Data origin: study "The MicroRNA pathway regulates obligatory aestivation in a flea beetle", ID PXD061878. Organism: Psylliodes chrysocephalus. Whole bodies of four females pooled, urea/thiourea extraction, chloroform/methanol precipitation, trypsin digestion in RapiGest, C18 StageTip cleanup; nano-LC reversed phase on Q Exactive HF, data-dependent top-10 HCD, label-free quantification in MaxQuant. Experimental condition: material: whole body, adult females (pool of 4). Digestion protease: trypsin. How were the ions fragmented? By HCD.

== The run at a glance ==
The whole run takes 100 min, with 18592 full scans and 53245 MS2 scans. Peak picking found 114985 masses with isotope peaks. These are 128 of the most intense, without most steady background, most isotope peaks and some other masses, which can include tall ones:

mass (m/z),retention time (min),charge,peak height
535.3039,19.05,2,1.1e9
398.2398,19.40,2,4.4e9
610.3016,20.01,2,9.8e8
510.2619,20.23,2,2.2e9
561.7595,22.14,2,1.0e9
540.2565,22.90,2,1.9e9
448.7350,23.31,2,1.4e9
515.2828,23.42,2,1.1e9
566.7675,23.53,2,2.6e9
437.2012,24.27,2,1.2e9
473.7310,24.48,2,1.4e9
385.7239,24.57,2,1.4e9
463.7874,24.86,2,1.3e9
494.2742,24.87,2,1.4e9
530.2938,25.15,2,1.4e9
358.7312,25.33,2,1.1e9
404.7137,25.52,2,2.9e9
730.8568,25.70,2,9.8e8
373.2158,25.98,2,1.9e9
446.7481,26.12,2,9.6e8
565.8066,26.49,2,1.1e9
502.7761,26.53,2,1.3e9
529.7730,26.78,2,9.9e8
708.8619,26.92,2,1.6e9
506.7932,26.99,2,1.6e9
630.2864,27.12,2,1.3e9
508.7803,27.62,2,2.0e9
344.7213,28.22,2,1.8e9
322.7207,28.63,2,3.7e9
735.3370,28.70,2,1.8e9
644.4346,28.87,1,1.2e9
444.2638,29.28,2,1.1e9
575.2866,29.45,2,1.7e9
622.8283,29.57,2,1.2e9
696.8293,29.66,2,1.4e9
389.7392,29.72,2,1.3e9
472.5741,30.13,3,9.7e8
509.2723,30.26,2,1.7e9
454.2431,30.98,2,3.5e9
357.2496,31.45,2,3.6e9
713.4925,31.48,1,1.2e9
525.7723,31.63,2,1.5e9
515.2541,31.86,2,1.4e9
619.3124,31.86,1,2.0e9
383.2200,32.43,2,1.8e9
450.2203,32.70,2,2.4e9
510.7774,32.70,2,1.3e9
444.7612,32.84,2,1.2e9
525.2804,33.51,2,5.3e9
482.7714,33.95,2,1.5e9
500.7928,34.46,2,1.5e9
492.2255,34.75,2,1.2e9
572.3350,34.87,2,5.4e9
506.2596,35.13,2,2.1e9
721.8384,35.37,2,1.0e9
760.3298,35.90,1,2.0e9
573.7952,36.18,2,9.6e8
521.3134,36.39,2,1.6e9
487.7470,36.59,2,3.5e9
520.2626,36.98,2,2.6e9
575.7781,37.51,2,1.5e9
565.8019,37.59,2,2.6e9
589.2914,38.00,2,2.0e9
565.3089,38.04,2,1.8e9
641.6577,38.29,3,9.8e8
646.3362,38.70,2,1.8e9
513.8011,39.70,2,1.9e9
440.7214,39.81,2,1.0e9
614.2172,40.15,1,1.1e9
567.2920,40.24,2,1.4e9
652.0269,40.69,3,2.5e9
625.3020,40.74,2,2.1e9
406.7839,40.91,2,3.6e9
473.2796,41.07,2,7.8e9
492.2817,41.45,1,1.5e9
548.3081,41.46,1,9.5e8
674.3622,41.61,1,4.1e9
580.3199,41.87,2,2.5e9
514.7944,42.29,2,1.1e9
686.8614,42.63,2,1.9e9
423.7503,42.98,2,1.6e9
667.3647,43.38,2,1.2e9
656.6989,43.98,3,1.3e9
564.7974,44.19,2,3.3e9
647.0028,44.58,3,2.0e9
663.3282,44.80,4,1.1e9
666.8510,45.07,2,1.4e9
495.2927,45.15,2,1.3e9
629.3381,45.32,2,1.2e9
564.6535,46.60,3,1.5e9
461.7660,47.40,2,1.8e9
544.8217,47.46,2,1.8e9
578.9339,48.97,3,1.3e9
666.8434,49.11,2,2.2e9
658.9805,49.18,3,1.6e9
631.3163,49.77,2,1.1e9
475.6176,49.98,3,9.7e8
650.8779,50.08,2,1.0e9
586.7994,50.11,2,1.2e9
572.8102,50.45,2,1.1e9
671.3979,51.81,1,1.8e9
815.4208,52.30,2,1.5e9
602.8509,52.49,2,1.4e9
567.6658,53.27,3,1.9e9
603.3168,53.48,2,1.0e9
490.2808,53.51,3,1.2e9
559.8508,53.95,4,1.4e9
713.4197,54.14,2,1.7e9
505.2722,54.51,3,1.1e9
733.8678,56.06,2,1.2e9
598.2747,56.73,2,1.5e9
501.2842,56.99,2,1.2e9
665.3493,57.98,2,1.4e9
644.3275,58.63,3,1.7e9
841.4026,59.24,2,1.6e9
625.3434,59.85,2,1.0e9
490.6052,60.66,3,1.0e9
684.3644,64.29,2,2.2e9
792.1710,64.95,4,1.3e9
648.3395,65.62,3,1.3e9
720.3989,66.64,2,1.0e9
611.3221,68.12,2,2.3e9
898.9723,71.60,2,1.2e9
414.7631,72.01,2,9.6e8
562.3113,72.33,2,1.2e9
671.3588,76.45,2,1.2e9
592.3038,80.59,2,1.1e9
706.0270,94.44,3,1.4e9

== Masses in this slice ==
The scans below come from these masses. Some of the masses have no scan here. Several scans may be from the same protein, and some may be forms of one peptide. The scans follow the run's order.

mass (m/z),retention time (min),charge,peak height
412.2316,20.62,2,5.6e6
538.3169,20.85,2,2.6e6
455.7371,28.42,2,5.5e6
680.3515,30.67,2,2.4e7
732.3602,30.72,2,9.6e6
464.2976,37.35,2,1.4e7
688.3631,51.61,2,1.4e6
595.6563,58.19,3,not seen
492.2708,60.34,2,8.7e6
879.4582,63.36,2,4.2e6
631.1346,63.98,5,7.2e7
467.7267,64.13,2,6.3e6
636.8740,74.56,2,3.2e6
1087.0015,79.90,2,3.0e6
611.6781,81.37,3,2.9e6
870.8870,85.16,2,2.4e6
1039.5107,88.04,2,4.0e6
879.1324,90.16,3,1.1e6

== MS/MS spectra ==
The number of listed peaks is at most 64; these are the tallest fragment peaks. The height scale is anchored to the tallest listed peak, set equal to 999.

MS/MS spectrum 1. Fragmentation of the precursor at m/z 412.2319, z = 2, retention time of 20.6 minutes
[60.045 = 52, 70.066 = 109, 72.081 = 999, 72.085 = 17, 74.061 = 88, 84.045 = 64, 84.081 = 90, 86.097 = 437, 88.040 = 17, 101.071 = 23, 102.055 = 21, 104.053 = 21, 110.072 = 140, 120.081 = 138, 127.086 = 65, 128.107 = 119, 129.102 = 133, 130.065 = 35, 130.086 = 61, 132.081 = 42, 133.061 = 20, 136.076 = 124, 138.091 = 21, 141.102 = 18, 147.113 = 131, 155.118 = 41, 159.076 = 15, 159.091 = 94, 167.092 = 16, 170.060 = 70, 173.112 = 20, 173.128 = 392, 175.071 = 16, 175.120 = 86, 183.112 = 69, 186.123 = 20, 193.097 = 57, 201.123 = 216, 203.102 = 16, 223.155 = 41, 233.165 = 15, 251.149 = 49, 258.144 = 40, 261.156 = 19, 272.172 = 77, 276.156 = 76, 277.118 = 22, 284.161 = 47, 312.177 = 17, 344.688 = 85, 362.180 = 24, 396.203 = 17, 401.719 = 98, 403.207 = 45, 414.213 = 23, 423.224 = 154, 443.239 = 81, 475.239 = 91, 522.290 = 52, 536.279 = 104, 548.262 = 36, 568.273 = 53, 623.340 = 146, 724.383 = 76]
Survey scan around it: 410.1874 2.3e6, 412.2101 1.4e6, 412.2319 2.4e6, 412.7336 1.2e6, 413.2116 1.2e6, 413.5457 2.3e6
Match: VTTVFEK [almost certain]
From: Lysosomal Pro-X carboxypeptidase (PSYICH_LOCUS8405, A0A9P0CZA1)
Identified fragments: 72.081 is Imm-V, 173.128 is a2, 201.123 is b2, 423.224 is y3, 623.340 is y5, 120.081 is Imm-F, 129.102 is y1-H2O, 147.113 is y1, 84.081 is Imm-K-NH3, 74.061 is Imm-T, 276.156 is y2, 724.383 is y6, 183.112 is b2-H2O, 84.045 is Imm-E-H2O, 130.086 is y1-NH3, 522.290 is y4, 284.161 is b3-H2O, 258.144 is y2-H2O, 277.118 is int. FE, 102.055 is Imm-E, 312.177 is y5^2, 203.102 is int. TT

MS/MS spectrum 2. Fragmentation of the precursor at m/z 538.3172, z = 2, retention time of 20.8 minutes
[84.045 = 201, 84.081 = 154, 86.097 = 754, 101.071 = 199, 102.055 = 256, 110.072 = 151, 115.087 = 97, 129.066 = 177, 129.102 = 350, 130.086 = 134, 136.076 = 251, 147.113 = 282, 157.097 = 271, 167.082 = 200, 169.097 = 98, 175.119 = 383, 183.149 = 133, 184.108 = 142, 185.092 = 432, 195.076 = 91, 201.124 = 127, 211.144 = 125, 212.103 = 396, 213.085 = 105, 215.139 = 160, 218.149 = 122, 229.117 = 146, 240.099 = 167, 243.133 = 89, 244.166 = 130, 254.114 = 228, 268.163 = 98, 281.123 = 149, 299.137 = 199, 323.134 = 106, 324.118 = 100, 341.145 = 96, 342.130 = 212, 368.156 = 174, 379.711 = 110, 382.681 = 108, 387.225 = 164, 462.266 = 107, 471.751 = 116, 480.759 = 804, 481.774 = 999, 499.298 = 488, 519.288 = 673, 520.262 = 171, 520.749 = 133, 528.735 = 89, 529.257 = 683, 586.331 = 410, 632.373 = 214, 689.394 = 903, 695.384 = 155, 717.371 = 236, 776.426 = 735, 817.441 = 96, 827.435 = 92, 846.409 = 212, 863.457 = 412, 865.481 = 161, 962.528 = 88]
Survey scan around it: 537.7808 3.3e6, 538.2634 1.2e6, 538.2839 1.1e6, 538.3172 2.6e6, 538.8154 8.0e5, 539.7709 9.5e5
Match: IPAVHISNPK [more likely than not]
From: Phenylalanine--tRNA ligase beta subunit (PSYICH_LOCUS367, A0A9P0CI58), if the peptide is right
Identified fragments: 481.774 is y9^2, 86.097 is Imm-L/I, 129.102 is y1-H2O, 147.113 is y1, 865.481 is y8, 695.384 is y6, 84.081 is Imm-K-NH3, 110.072 is Imm-H, 130.086 is y1-NH3, 183.149 is a2, 244.166 is y2, 211.144 is b2, 268.163 is int. PAV
Further peaks fit a co-eluting peptide: GGPSSGLGSSLR [z=2] - 175.119 is y1, 212.103 is b3, 299.137 is b4, 462.266 is y4, 519.288 is y5, 632.373 is y6, 689.394 is y7, 776.426 is y8, 863.457 is y9

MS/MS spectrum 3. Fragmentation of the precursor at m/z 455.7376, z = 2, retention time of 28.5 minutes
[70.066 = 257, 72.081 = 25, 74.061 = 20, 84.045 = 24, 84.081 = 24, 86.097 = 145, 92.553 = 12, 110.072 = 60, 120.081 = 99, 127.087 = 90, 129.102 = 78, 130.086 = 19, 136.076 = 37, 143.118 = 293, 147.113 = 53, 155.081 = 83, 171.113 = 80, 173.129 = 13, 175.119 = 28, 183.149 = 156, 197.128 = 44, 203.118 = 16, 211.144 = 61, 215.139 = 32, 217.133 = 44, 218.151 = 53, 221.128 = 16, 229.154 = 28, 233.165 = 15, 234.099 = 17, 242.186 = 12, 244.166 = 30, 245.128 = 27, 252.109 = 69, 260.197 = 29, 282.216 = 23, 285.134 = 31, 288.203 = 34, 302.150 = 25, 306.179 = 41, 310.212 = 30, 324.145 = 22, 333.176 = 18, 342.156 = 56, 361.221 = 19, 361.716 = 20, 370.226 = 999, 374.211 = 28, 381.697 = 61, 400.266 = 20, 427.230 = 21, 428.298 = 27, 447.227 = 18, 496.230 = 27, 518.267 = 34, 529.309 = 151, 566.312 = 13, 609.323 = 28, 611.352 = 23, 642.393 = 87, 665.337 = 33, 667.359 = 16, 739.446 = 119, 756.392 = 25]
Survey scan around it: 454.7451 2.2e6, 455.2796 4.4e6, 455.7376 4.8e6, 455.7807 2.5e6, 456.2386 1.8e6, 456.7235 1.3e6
Match: GPFIYDAK [almost certain]
From: Phenylalanine--tRNA ligase beta subunit (PSYICH_LOCUS367, A0A9P0CI58)
Identified fragments: 70.066 is Imm-P, 86.097 is Imm-L/I, 120.081 is Imm-F, 127.087 is a2, 155.081 is b2, 129.102 is y1-H2O, 147.113 is y1, 218.151 is y2, 136.076 is Imm-Y, 609.323 is y5, 756.392 is y6, 302.150 is b3, 84.081 is Imm-K-NH3, 427.230 is y7^2, 130.086 is y1-NH3, 447.227 is precursor-NH3^2, 333.176 is y3

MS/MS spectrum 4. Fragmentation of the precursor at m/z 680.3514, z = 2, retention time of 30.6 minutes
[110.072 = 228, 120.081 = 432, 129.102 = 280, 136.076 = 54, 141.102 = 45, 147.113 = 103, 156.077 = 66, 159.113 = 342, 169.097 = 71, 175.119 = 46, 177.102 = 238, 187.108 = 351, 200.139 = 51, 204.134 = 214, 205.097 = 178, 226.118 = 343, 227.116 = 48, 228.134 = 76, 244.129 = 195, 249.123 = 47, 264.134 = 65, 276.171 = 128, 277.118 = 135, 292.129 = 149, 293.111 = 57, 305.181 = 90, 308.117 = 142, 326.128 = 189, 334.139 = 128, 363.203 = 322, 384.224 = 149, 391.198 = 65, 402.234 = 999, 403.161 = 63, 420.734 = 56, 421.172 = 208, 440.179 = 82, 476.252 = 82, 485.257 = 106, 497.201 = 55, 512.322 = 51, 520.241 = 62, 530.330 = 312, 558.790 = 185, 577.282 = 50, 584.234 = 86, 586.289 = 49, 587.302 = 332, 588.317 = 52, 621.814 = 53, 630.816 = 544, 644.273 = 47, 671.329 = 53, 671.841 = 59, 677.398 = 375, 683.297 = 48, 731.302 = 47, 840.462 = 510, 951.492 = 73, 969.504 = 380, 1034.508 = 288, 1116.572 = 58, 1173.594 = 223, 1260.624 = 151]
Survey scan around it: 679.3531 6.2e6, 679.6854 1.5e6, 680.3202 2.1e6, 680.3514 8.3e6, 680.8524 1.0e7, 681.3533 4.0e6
Match: VSGFEYFKPTGK [almost certain]
From: NADH dehydrogenase [ubiquinone] 1 beta subcomplex subunit 4 (PSYICH_LOCUS10066, A0A9P0CWG0)
Identified fragments: 402.234 is y4, 630.816 is y11^2, 840.462 is y7, 120.081 is Imm-F, 969.504 is y8, 677.398 is y6, 187.108 is b2, 226.118 is b3-H2O, 159.113 is a2, 587.302 is y10^2, 363.203 is a4, 530.330 is y5, 129.102 is y1-H2O, 177.102 is int. GF-CO, 1173.594 is y10, 204.134 is y2, 421.172 is int. SGFE, 244.129 is b3, 558.790 is y9^2, 205.097 is int. GF, 1260.624 is y11, 292.129 is int. SGF, 384.224 is y4-H2O, 277.118 is int. FE, 276.171 is int. FK, 334.139 is int. GFE, 485.257 is y8^2, 147.113 is y1, 305.181 is y3, 440.179 is int. FEY, 476.252 is y8-H2O^2, 951.492 is y8-H2O, 169.097 is b2-H2O, 391.198 is b4, 520.241 is b5, 671.841 is precursor-NH3^2, 1116.572 is y9, 293.111 is int. EY, 420.734 is y7^2, 497.201 is int. GFEY, 136.076 is Imm-Y, 621.814 is y11-H2O^2, 512.322 is y5-H2O, 683.297 is b6, 249.123 is int. FE-CO

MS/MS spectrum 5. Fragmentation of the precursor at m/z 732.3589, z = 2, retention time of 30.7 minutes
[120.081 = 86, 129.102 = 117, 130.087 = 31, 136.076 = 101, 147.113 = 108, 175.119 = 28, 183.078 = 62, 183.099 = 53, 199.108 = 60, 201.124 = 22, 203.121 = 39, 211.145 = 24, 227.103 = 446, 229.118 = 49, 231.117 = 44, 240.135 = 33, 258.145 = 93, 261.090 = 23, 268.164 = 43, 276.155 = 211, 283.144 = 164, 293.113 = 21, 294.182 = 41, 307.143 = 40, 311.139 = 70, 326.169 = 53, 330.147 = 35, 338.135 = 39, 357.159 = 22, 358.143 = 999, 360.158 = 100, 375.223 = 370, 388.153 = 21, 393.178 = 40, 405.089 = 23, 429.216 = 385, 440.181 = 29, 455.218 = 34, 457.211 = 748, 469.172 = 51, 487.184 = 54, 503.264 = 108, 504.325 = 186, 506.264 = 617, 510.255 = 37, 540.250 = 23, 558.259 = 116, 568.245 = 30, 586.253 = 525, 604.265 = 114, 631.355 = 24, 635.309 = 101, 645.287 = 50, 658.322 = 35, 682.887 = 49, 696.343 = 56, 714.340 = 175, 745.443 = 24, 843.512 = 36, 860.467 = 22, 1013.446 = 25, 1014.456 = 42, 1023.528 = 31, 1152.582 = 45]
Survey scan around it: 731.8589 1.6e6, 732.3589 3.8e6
Match: FYEYDLKPVC[+57.0215]K isolated at M+2 [about even]
From: LIM domain-containing protein (PSYICH_LOCUS14253, A0A9P0DCP8), if the peptide is right
Identified fragments: 283.144 is a2, 129.102 is y1-H2O, 147.113 is y1, 503.264 is y4, 136.076 is Imm-Y, 120.081 is Imm-F, 311.139 is b2, 307.143 is y2, 130.087 is y1-NH3, 440.181 is b3, 631.355 is y5

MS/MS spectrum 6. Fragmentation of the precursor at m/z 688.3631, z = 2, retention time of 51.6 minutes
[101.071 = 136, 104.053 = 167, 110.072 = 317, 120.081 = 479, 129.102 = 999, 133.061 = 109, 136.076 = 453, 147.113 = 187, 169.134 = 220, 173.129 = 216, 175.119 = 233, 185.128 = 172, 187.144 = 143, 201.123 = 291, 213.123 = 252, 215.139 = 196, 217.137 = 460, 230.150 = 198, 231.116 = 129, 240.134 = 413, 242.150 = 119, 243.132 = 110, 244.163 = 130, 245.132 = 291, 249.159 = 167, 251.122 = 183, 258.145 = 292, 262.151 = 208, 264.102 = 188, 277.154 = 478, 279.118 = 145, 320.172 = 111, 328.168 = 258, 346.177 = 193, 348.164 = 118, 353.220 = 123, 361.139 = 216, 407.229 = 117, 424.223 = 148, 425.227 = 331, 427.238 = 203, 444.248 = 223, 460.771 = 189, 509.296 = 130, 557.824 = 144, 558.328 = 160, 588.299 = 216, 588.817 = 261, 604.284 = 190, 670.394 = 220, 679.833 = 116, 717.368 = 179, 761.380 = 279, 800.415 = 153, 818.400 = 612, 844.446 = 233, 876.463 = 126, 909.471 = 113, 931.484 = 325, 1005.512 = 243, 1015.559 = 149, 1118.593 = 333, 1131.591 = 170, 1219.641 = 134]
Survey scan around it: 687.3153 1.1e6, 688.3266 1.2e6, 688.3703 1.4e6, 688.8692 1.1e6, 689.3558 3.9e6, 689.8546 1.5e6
Match: LMDPNGILNPYK isolated at M+1 [about even]
From: D-2-hydroxyglutarate dehydrogenase, mitochondrial (PSYICH_LOCUS6930, A0A9P0GDL9), if the peptide is right
Identified fragments: 129.102 is y1-H2O, 217.137 is a2, 136.076 is Imm-Y, 245.132 is b2, 147.113 is y1, 104.053 is Imm-M, 1015.559 is y9, 407.229 is y3

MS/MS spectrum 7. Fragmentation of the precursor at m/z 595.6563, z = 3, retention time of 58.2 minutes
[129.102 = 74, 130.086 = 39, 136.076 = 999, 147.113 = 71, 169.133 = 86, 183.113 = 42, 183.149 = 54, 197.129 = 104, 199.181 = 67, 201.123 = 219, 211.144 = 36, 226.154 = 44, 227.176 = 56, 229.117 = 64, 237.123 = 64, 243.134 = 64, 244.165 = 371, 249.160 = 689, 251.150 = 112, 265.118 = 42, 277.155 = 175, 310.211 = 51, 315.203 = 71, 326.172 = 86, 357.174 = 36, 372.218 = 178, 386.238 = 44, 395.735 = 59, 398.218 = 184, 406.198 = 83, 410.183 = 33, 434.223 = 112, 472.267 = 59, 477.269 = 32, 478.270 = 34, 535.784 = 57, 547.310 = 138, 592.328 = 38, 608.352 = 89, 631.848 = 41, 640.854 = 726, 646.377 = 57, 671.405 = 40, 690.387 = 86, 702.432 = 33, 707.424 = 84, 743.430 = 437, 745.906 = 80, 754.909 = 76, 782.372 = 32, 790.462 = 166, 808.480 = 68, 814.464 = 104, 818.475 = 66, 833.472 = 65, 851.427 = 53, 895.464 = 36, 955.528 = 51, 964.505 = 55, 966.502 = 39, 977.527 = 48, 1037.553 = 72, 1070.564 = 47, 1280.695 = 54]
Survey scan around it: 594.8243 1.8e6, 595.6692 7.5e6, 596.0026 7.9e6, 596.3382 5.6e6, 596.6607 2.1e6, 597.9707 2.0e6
Match: YIEVPLDHFTAIAAPK [almost certain]
From: Lysosomal Pro-X carboxypeptidase (PSYICH_LOCUS8405, A0A9P0CZA1)
Identified fragments: 136.076 is Imm-Y, 640.854 is y12^2, 249.160 is a2, 244.165 is y2, 201.123 is int. EV-CO, 277.155 is b2, 197.129 is int. VP, 169.133 is int. VP-CO, 690.387 is y13^2, 326.172 is int. EVP, 406.198 is b3, 745.906 is y14-H2O^2, 754.909 is y14^2, 129.102 is y1-H2O, 147.113 is y1, 315.203 is y3, 818.475 is y8, 243.134 is int. IE, 229.117 is int. EV, 535.784 is y10^2, 183.149 is int. PL-CO, 1280.695 is y12, 310.211 is int. VPL, 955.528 is y9, 1070.564 is y10, 386.238 is y4, 226.154 is y2-H2O, 631.848 is y12-H2O^2, 671.405 is y7, 130.086 is y1-NH3, 592.328 is y11^2, 211.144 is int. PL, 478.270 is y9^2
Further peaks fit a co-eluting peptide: IHFPLVTYAPVISAEK [z=3] - 251.150 is b2, 398.218 is b3, 434.223 is y4, 547.310 is y5, 608.352 is b5, 646.377 is y6, 707.424 is b6, 743.430 is y7, 814.464 is y8, 977.527 is y9

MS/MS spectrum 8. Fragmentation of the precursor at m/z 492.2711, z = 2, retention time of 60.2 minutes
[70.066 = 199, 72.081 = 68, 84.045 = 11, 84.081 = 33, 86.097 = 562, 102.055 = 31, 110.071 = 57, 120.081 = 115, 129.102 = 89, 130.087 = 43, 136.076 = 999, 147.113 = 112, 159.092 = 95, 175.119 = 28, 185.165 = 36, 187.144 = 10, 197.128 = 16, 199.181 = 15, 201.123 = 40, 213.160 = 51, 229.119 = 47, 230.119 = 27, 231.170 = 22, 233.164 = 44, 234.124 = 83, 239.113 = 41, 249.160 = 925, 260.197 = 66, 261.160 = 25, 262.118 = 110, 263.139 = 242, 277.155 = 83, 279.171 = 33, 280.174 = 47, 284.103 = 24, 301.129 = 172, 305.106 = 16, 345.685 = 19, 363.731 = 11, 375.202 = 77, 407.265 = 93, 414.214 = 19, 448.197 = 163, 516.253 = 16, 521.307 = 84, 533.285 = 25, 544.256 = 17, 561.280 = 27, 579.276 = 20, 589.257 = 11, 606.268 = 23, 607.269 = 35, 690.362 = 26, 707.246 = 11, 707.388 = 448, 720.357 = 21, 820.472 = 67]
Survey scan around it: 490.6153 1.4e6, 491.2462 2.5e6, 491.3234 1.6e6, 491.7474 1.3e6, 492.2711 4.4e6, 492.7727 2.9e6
Match: YIWNFLK [almost certain]
From: Sec16 Sec23-binding domain-containing protein (PSYICH_LOCUS2133, A0A9P0CHI1)
Identified fragments: 136.076 is Imm-Y, 249.160 is a2, 86.097 is Imm-L/I, 707.388 is y5, 301.129 is int. WN, 448.197 is int. WNF, 120.081 is Imm-F, 147.113 is y1, 262.118 is int. NF, 159.092 is Imm-W, 407.265 is y3, 129.102 is y1-H2O, 521.307 is y4, 277.155 is b2, 234.124 is int. NF-CO, 375.202 is int. NFL, 820.472 is y6, 260.197 is y2, 130.087 is y1-NH3, 84.081 is Imm-K-NH3, 561.280 is int. IWNF, 690.362 is y5-NH3, 261.160 is y4^2, 414.214 is int. IWN, 345.685 is y5-NH3^2

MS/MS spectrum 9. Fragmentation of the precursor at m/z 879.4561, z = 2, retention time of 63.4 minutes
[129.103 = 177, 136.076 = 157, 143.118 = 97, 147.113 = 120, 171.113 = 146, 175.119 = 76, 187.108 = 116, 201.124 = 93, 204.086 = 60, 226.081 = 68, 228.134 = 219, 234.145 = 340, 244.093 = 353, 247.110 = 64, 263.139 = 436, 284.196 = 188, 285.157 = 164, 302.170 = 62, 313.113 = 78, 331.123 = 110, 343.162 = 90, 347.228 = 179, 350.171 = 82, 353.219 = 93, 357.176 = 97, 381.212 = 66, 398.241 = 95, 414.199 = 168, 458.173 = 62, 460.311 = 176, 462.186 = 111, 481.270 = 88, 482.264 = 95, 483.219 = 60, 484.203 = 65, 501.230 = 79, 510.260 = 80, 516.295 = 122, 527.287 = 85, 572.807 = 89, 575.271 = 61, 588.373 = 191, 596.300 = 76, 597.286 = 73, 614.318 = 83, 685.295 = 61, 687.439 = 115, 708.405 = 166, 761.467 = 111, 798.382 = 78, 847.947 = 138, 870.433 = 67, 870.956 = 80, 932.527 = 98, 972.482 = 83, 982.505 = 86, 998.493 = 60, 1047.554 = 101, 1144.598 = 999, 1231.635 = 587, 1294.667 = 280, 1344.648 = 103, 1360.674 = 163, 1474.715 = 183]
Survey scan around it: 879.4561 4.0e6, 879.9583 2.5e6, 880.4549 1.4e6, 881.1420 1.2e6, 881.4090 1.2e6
Match: IGINESPDNMVQLLSK [almost certain]
From: Phenylalanine--tRNA ligase beta subunit (PSYICH_LOCUS367, A0A9P0CI58)
Identified fragments: 1144.598 is y10, 1231.635 is y11, 244.093 is int. NE, 234.145 is y2, 228.134 is int. IN, 588.373 is y5, 284.196 is b3, 1474.715 is y13, 347.228 is y3, 129.103 is y1-H2O, 460.311 is y4, 414.199 is int. GINE, 285.157 is int. GIN, 1360.674 is y12, 171.113 is b2, 147.113 is y1, 687.439 is y6, 331.123 is int. NES, 1047.554 is y9, 932.527 is y8, 143.118 is a2, 357.176 is int. INE, 398.241 is b4, 201.124 is int. LS, 572.807 is y10^2, 527.287 is b5, 614.318 is b6, 510.260 is b5-NH3, 870.956 is precursor-NH3^2, 313.113 is int. NES-H2O, 596.300 is b6-H2O, 597.286 is b6-NH3, 226.081 is int. NE-H2O, 381.212 is b4-NH3, 458.173 is int. PDNM, 685.295 is int. PDNMVQ

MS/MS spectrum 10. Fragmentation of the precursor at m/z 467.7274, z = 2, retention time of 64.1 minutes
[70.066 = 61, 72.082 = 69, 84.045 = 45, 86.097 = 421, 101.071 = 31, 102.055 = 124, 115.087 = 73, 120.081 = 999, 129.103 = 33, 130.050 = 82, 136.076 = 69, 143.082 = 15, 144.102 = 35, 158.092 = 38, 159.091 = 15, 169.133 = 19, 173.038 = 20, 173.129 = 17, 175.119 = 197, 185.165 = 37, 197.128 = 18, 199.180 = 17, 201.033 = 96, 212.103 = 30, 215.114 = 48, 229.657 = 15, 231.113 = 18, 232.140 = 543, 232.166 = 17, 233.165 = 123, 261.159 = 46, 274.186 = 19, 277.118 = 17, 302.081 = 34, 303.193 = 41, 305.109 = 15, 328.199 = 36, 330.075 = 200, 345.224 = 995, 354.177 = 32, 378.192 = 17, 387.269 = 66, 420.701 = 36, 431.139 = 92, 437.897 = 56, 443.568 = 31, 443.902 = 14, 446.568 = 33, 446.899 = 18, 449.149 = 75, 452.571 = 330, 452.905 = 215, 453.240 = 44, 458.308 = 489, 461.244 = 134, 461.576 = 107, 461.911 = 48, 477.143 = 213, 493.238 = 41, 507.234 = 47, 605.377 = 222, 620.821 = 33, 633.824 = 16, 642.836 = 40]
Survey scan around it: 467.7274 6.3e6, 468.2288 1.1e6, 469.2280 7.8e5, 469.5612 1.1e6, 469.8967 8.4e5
Match: C[+39.9949]GEFIIGR [more likely than not]
From: LIM domain-containing protein (PSYICH_LOCUS14253, A0A9P0DCP8), if the peptide is right
Identified fragments: 120.081 is Imm-F, 345.224 is y3, 232.140 is y2, 458.308 is y4, 86.097 is Imm-L/I, 605.377 is y5, 477.143 is b4, 330.075 is b3, 175.119 is y1, 102.055 is Imm-E, 233.165 is int. FI-CO, 201.033 is b2, 449.149 is a4, 215.114 is y2-NH3, 261.159 is int. FI, 84.045 is Imm-E-H2O, 303.193 is y5^2, 158.092 is y1-NH3, 328.199 is y3-NH3, 302.081 is a3, 173.038 is a2, 277.118 is int. EF, 229.657 is y4^2

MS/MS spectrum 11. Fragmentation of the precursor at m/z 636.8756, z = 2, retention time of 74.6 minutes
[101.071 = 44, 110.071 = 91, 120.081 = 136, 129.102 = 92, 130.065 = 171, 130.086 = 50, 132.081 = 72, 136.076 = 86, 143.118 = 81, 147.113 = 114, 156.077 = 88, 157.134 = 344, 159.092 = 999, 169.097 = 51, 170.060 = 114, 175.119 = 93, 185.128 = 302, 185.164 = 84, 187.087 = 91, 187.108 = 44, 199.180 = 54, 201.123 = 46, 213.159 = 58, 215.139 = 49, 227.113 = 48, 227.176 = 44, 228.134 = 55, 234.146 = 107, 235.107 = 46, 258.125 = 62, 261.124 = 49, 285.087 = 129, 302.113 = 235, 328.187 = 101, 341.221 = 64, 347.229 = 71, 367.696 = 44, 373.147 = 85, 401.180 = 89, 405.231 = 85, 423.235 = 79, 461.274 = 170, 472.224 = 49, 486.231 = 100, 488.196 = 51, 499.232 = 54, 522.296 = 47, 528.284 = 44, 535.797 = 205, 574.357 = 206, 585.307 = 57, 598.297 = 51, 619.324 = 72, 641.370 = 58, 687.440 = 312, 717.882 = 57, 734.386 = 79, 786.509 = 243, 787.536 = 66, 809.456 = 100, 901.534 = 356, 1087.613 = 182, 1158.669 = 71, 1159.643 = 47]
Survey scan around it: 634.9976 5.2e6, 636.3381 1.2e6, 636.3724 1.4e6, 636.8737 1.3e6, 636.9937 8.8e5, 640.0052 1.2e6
Match: LAWDVIINLSK isolated at M+1 [almost certain]
From: Lysosomal Pro-X carboxypeptidase (PSYICH_LOCUS8405, A0A9P0CZA1)
Identified fragments: 159.092 is Imm-W, 901.534 is y8, 157.134 is a2, 687.440 is y6, 185.128 is b2, 786.509 is y7, 302.113 is int. WD, 574.357 is y5, 535.797 is y9-NH3^2, 1087.613 is y9, 461.274 is y4, 147.113 is y1, 234.146 is y2, 328.187 is int. DVI, 486.231 is b4, 129.102 is y1-H2O, 401.180 is int. WDV, 185.164 is int. VI-CO, 347.229 is y3, 341.221 is int. IIN, 258.125 is int. AW, 213.159 is int. VI, 585.307 is b5, 228.134 is int. IN, 199.180 is int. II-CO, 130.086 is y1-NH3, 201.123 is int. LS, 227.176 is int. II

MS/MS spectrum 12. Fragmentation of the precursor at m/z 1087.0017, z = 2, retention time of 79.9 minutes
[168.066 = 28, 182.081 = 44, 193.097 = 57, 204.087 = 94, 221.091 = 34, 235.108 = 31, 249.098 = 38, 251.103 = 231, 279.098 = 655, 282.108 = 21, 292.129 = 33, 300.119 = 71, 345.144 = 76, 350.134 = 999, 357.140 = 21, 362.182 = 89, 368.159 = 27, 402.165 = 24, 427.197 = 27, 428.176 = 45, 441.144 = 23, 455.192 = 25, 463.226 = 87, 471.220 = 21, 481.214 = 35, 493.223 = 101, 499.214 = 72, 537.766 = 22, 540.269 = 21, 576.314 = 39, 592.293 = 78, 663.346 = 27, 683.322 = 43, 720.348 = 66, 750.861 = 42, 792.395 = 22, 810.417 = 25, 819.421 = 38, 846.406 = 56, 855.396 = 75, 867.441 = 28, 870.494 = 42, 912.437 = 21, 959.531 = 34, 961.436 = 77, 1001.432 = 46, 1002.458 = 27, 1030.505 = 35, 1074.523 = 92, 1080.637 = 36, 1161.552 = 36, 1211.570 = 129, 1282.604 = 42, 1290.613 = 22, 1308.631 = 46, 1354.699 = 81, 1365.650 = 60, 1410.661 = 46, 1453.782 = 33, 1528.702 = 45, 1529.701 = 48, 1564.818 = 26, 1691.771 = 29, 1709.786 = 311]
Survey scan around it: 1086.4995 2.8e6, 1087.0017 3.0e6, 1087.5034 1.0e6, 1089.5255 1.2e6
Match: DYALPSDGAAPLHDISFGYY isolated at M+1 [almost certain]
From: Uncharacterized protein (PSYICH_LOCUS696, A0A9P0CF99)
Identified fragments: 350.134 is b3, 279.098 is b2, 1709.786 is y16, 251.103 is a2, 1211.570 is y10, 463.226 is b4, 961.436 is b10, 345.144 is y2, 855.396 is y16^2, 499.214 is int. PSDGAA, 300.119 is int. PSD, 193.097 is int. GY-CO, 1001.432 is y8, 1410.661 is y13, 1308.631 is b13, 428.176 is int. PSDGA, 182.081 is y1, 1282.604 is y11, 576.314 is int. PLHDI, 221.091 is int. GY, 292.129 is int. SFG, 235.108 is int. YA, 1691.771 is y16-H2O, 663.346 is int. PLHDIS, 368.159 is int. FGY, 455.192 is int. SFGY, 402.165 is y3, 1290.613 is b13-H2O, 282.108 is int. PSD-H2O, 357.140 is int. PSDG

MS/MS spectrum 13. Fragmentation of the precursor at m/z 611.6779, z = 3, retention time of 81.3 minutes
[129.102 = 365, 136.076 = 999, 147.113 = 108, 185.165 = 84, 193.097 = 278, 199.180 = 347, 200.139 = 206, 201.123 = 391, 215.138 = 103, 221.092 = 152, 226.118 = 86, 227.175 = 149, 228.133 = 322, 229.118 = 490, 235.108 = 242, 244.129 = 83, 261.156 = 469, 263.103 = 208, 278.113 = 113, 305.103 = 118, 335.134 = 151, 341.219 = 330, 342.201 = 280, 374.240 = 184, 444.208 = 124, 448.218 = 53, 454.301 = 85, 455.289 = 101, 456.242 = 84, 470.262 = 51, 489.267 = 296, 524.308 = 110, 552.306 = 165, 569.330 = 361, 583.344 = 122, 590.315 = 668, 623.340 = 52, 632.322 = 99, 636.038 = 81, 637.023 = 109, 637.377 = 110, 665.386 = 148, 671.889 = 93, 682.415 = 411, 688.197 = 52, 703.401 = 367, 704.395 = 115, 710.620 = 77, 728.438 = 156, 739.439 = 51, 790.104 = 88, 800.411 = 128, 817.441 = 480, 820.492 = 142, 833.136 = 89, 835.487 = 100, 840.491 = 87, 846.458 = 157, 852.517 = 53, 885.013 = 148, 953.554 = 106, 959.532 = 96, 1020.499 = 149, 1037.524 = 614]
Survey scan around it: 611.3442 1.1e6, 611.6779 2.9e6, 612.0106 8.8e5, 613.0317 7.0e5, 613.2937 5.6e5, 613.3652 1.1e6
Match: VELLNLLGYNLTDINK isolated at M+1 [almost certain]
From: Sec16 Sec23-binding domain-containing protein (PSYICH_LOCUS2133, A0A9P0CHI1)
Identified fragments: 136.076 is Imm-Y, 590.315 is y5, 1037.524 is y9, 229.118 is b2, 817.441 is y7, 261.156 is y2, 682.415 is b6, 201.123 is a2, 703.401 is y6, 129.102 is y1-H2O, 569.330 is b5, 199.180 is int. LL-CO, 341.219 is int. LLN, 228.133 is int. LN, 489.267 is y4, 342.201 is b3, 193.097 is int. GY-CO, 200.139 is int. LN-CO, 374.240 is y3, 552.306 is b5-NH3, 221.092 is int. GY, 335.134 is int. GYN, 1020.499 is y9-NH3, 227.175 is int. LL, 665.386 is b6-NH3, 800.411 is y7-NH3, 444.208 is int. NLTD, 278.113 is int. YN, 147.113 is y1, 215.138 is int. LT, 455.289 is b4, 835.487 is b8-NH3, 454.301 is int. LLNL, 244.129 is y2-NH3, 448.218 is int. LGYN, 852.517 is b8, 623.340 is y11-H2O^2, 470.262 is int. ELLN

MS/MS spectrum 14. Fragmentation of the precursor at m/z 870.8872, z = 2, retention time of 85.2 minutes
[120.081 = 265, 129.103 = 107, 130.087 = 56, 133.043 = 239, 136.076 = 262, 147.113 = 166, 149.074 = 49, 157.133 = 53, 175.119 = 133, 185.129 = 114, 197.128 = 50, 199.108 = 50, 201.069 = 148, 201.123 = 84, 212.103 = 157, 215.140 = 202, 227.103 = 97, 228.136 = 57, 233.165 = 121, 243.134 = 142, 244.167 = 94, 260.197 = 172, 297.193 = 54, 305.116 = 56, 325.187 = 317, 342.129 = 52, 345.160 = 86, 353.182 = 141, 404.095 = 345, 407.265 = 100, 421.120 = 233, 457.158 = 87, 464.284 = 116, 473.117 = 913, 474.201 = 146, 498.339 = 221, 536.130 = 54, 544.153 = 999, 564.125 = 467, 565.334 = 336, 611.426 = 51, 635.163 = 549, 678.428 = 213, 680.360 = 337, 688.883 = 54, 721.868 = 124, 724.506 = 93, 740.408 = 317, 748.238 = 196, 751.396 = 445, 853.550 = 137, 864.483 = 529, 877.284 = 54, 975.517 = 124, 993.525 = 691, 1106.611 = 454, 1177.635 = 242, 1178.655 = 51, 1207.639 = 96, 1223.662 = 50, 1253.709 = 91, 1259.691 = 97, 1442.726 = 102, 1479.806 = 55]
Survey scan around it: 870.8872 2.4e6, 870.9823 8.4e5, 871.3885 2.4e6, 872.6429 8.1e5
Match: C[+39.9949]EMC[+57.0215]ALELADTGFIK [more likely than not]
From: LIM domain-containing protein (PSYICH_LOCUS14253, A0A9P0DCP8), if the peptide is right
Identified fragments: 993.525 is y9, 635.163 is b5, 864.483 is y8, 564.125 is b4, 1106.611 is y10, 751.396 is y7, 404.095 is b3, 680.360 is y6, 565.334 is y5, 120.081 is Imm-F, 1177.635 is y11, 133.043 is Imm-C(cam), 421.120 is int. EMC[+57.0215], 215.140 is int. LE-CO, 748.238 is b6, 260.197 is y2, 147.113 is y1, 474.201 is int. C[+57.0215]ALE, 243.134 is int. LE, 975.517 is y9-H2O, 464.284 is y4, 185.129 is int. AL, 129.103 is y1-H2O, 407.265 is y3, 345.160 is int. C[+57.0215]AL, 130.087 is y1-NH3, 877.284 is b7, 536.130 is a4, 157.133 is int. AL-CO

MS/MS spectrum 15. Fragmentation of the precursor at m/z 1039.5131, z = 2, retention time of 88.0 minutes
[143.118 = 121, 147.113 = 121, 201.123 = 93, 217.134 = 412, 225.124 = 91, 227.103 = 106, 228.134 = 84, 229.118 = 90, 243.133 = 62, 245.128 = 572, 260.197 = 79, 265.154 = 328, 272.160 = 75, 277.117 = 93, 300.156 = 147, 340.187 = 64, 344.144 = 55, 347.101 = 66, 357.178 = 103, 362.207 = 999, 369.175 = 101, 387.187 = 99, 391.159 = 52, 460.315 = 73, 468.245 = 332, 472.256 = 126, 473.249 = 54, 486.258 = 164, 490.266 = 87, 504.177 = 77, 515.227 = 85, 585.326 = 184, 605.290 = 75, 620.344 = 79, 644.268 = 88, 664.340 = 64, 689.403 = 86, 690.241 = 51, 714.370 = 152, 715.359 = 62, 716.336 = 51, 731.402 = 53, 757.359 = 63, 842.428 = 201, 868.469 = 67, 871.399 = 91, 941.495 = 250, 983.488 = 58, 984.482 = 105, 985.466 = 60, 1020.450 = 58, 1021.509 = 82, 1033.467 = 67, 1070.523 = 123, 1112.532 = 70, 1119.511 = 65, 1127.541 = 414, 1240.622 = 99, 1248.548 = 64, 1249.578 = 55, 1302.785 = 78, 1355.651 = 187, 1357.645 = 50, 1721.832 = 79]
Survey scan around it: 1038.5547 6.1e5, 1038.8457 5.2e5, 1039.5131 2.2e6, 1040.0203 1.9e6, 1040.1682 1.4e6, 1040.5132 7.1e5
Match: FELTNPC[+57.0215]SAVELNIQPFV [highly likely]
From: Phenylalanine--tRNA ligase beta subunit (PSYICH_LOCUS367, A0A9P0CI58)
Identified fragments: 362.207 is y3, 265.154 is y2, 941.495 is y8-H2O, 300.156 is int. AVE, 472.256 is y4-H2O, 357.178 is int. ELN, 387.187 is int. SAVE, 277.117 is b2, 644.268 is int. PC[+57.0215]SAVE, 490.266 is y4, 515.227 is int. PC[+57.0215]SAV, 605.290 is b5, 1119.511 is b10, 1248.548 is b11, 1020.450 is b9

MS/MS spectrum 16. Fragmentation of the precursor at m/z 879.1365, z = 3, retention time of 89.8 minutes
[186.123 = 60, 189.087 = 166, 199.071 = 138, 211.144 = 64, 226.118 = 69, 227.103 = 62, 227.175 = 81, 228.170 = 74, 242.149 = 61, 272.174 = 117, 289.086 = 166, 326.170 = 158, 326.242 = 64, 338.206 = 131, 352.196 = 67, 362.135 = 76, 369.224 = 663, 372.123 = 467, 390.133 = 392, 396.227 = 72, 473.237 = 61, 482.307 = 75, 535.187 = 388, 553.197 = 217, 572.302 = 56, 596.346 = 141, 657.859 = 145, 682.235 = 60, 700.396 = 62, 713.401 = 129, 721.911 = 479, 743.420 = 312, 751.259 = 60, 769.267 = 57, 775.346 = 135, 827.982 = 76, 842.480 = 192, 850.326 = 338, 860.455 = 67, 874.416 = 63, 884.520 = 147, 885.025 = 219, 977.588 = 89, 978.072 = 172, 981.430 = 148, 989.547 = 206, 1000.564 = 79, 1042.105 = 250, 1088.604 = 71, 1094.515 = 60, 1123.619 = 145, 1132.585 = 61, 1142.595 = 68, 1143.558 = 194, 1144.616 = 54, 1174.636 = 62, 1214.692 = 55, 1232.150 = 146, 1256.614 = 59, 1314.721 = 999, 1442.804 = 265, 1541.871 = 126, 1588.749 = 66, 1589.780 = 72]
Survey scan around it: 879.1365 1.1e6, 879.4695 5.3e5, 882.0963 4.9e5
Match: [+42.0106]-MDTYESVLLVKPEVFVFNIPPR [almost certain]
From: NECAP PHear domain-containing protein (PSYICH_LOCUS1489, A0A9P0CIY7)
Identified fragments: 1314.721 is y11, 369.224 is y3, 721.911 is y12^2, 372.123 is b3-H2O, 390.133 is b3, 535.187 is b4-H2O, 850.326 is b7-H2O, 743.420 is y6, 1442.804 is y12, 1042.105 is y18^2, 885.025 is y15^2 M+1, 553.197 is b4, 989.547 is y8, 842.480 is y7, 289.086 is b2, 326.170 is int. PEV, 981.430 is b8, 884.520 is y15^2, 1123.619 is y19^2, 657.859 is y11^2, 596.346 is y5, 713.401 is y12-NH3^2, 1541.871 is y13, 272.174 is y2, 977.588 is y17^2, 227.175 is int. LL, 827.982 is y14^2, 362.135 is a3, 482.307 is y4, 228.170 is int. VK, 1088.604 is y9, 352.196 is y3-NH3, 326.242 is int. VLL, 211.144 is int. IP, 227.103 is int. PE, 473.237 is int. PEVF, 682.235 is b5, 1094.515 is b9, 751.259 is b6-H2O, 769.267 is b6, 572.302 is int. PEVFV

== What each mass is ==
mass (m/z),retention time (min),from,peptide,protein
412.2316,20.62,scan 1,VTTVFEK,Lysosomal Pro-X carboxypeptidase (A0A9P0CZA1)
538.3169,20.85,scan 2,IPAVHISNPK (uncertain),"Phenylalanine--tRNA ligase beta subunit (A0A9P0CI58), if the peptide is right"
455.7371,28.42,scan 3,GPFIYDAK,Phenylalanine--tRNA ligase beta subunit (A0A9P0CI58)
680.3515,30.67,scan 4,VSGFEYFKPTGK,NADH dehydrogenase [ubiquinone] 1 beta subcomplex subunit 4 (A0A9P0CWG0)
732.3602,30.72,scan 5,FYEYDLKPVC[+57.0215]K isolated at M+2 (uncertain),"LIM domain-containing protein (A0A9P0DCP8), if the peptide is right"
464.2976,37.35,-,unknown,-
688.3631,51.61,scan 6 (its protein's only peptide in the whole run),LMDPNGILNPYK isolated at M+1 (only a guess),"D-2-hydroxyglutarate dehydrogenase, mitochondrial (A0A9P0GDL9), if the peptide is right (rests on one peptide)"
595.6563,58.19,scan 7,YIEVPLDHFTAIAAPK,Lysosomal Pro-X carboxypeptidase (A0A9P0CZA1)
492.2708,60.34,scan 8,YIWNFLK,Sec16 Sec23-binding domain-containing protein (A0A9P0CHI1)
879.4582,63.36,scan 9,IGINESPDNMVQLLSK,Phenylalanine--tRNA ligase beta subunit (A0A9P0CI58)
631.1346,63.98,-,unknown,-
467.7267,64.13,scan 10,C[+39.9949]GEFIIGR (uncertain),"LIM domain-containing protein (A0A9P0DCP8), if the peptide is right"
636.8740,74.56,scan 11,LAWDVIINLSK isolated at M+1,Lysosomal Pro-X carboxypeptidase (A0A9P0CZA1)
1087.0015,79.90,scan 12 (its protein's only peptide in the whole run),DYALPSDGAAPLHDISFGYY isolated at M+1,Uncharacterized protein (A0A9P0CF99) (rests on one peptide)
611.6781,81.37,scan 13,VELLNLLGYNLTDINK isolated at M+1,Sec16 Sec23-binding domain-containing protein (A0A9P0CHI1)
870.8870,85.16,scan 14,C[+39.9949]EMC[+57.0215]ALELADTGFIK (uncertain),"LIM domain-containing protein (A0A9P0DCP8), if the peptide is right"
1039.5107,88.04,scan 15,FELTNPC[+57.0215]SAVELNIQPFV,Phenylalanine--tRNA ligase beta subunit (A0A9P0CI58)
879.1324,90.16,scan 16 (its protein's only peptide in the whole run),[+42.0106]-MDTYESVLLVKPEVFVFNIPPR,NECAP PHear domain-containing protein (A0A9P0CIY7) (rests on one peptide)

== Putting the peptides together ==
- Scans 1, 7 and 11: 3 peptides of Lysosomal Pro-X carboxypeptidase (PSYICH_LOCUS8405, A0A9P0CZA1). These scans cover residues 34-49, 208-214 and 226-236 of its 476 residues.
- Scans 3, 9 and 15: 3 peptides of Phenylalanine--tRNA ligase beta subunit (PSYICH_LOCUS367, A0A9P0CI58). These scans cover residues 172-179, 321-336 and 578-595 of its 595 residues. Scan 2 may belong here too.
- Scans 8 and 13: 2 peptides of Sec16 Sec23-binding domain-containing protein (PSYICH_LOCUS2133, A0A9P0CHI1). These scans cover residues 468-474 and 483-498 of its 1172 residues.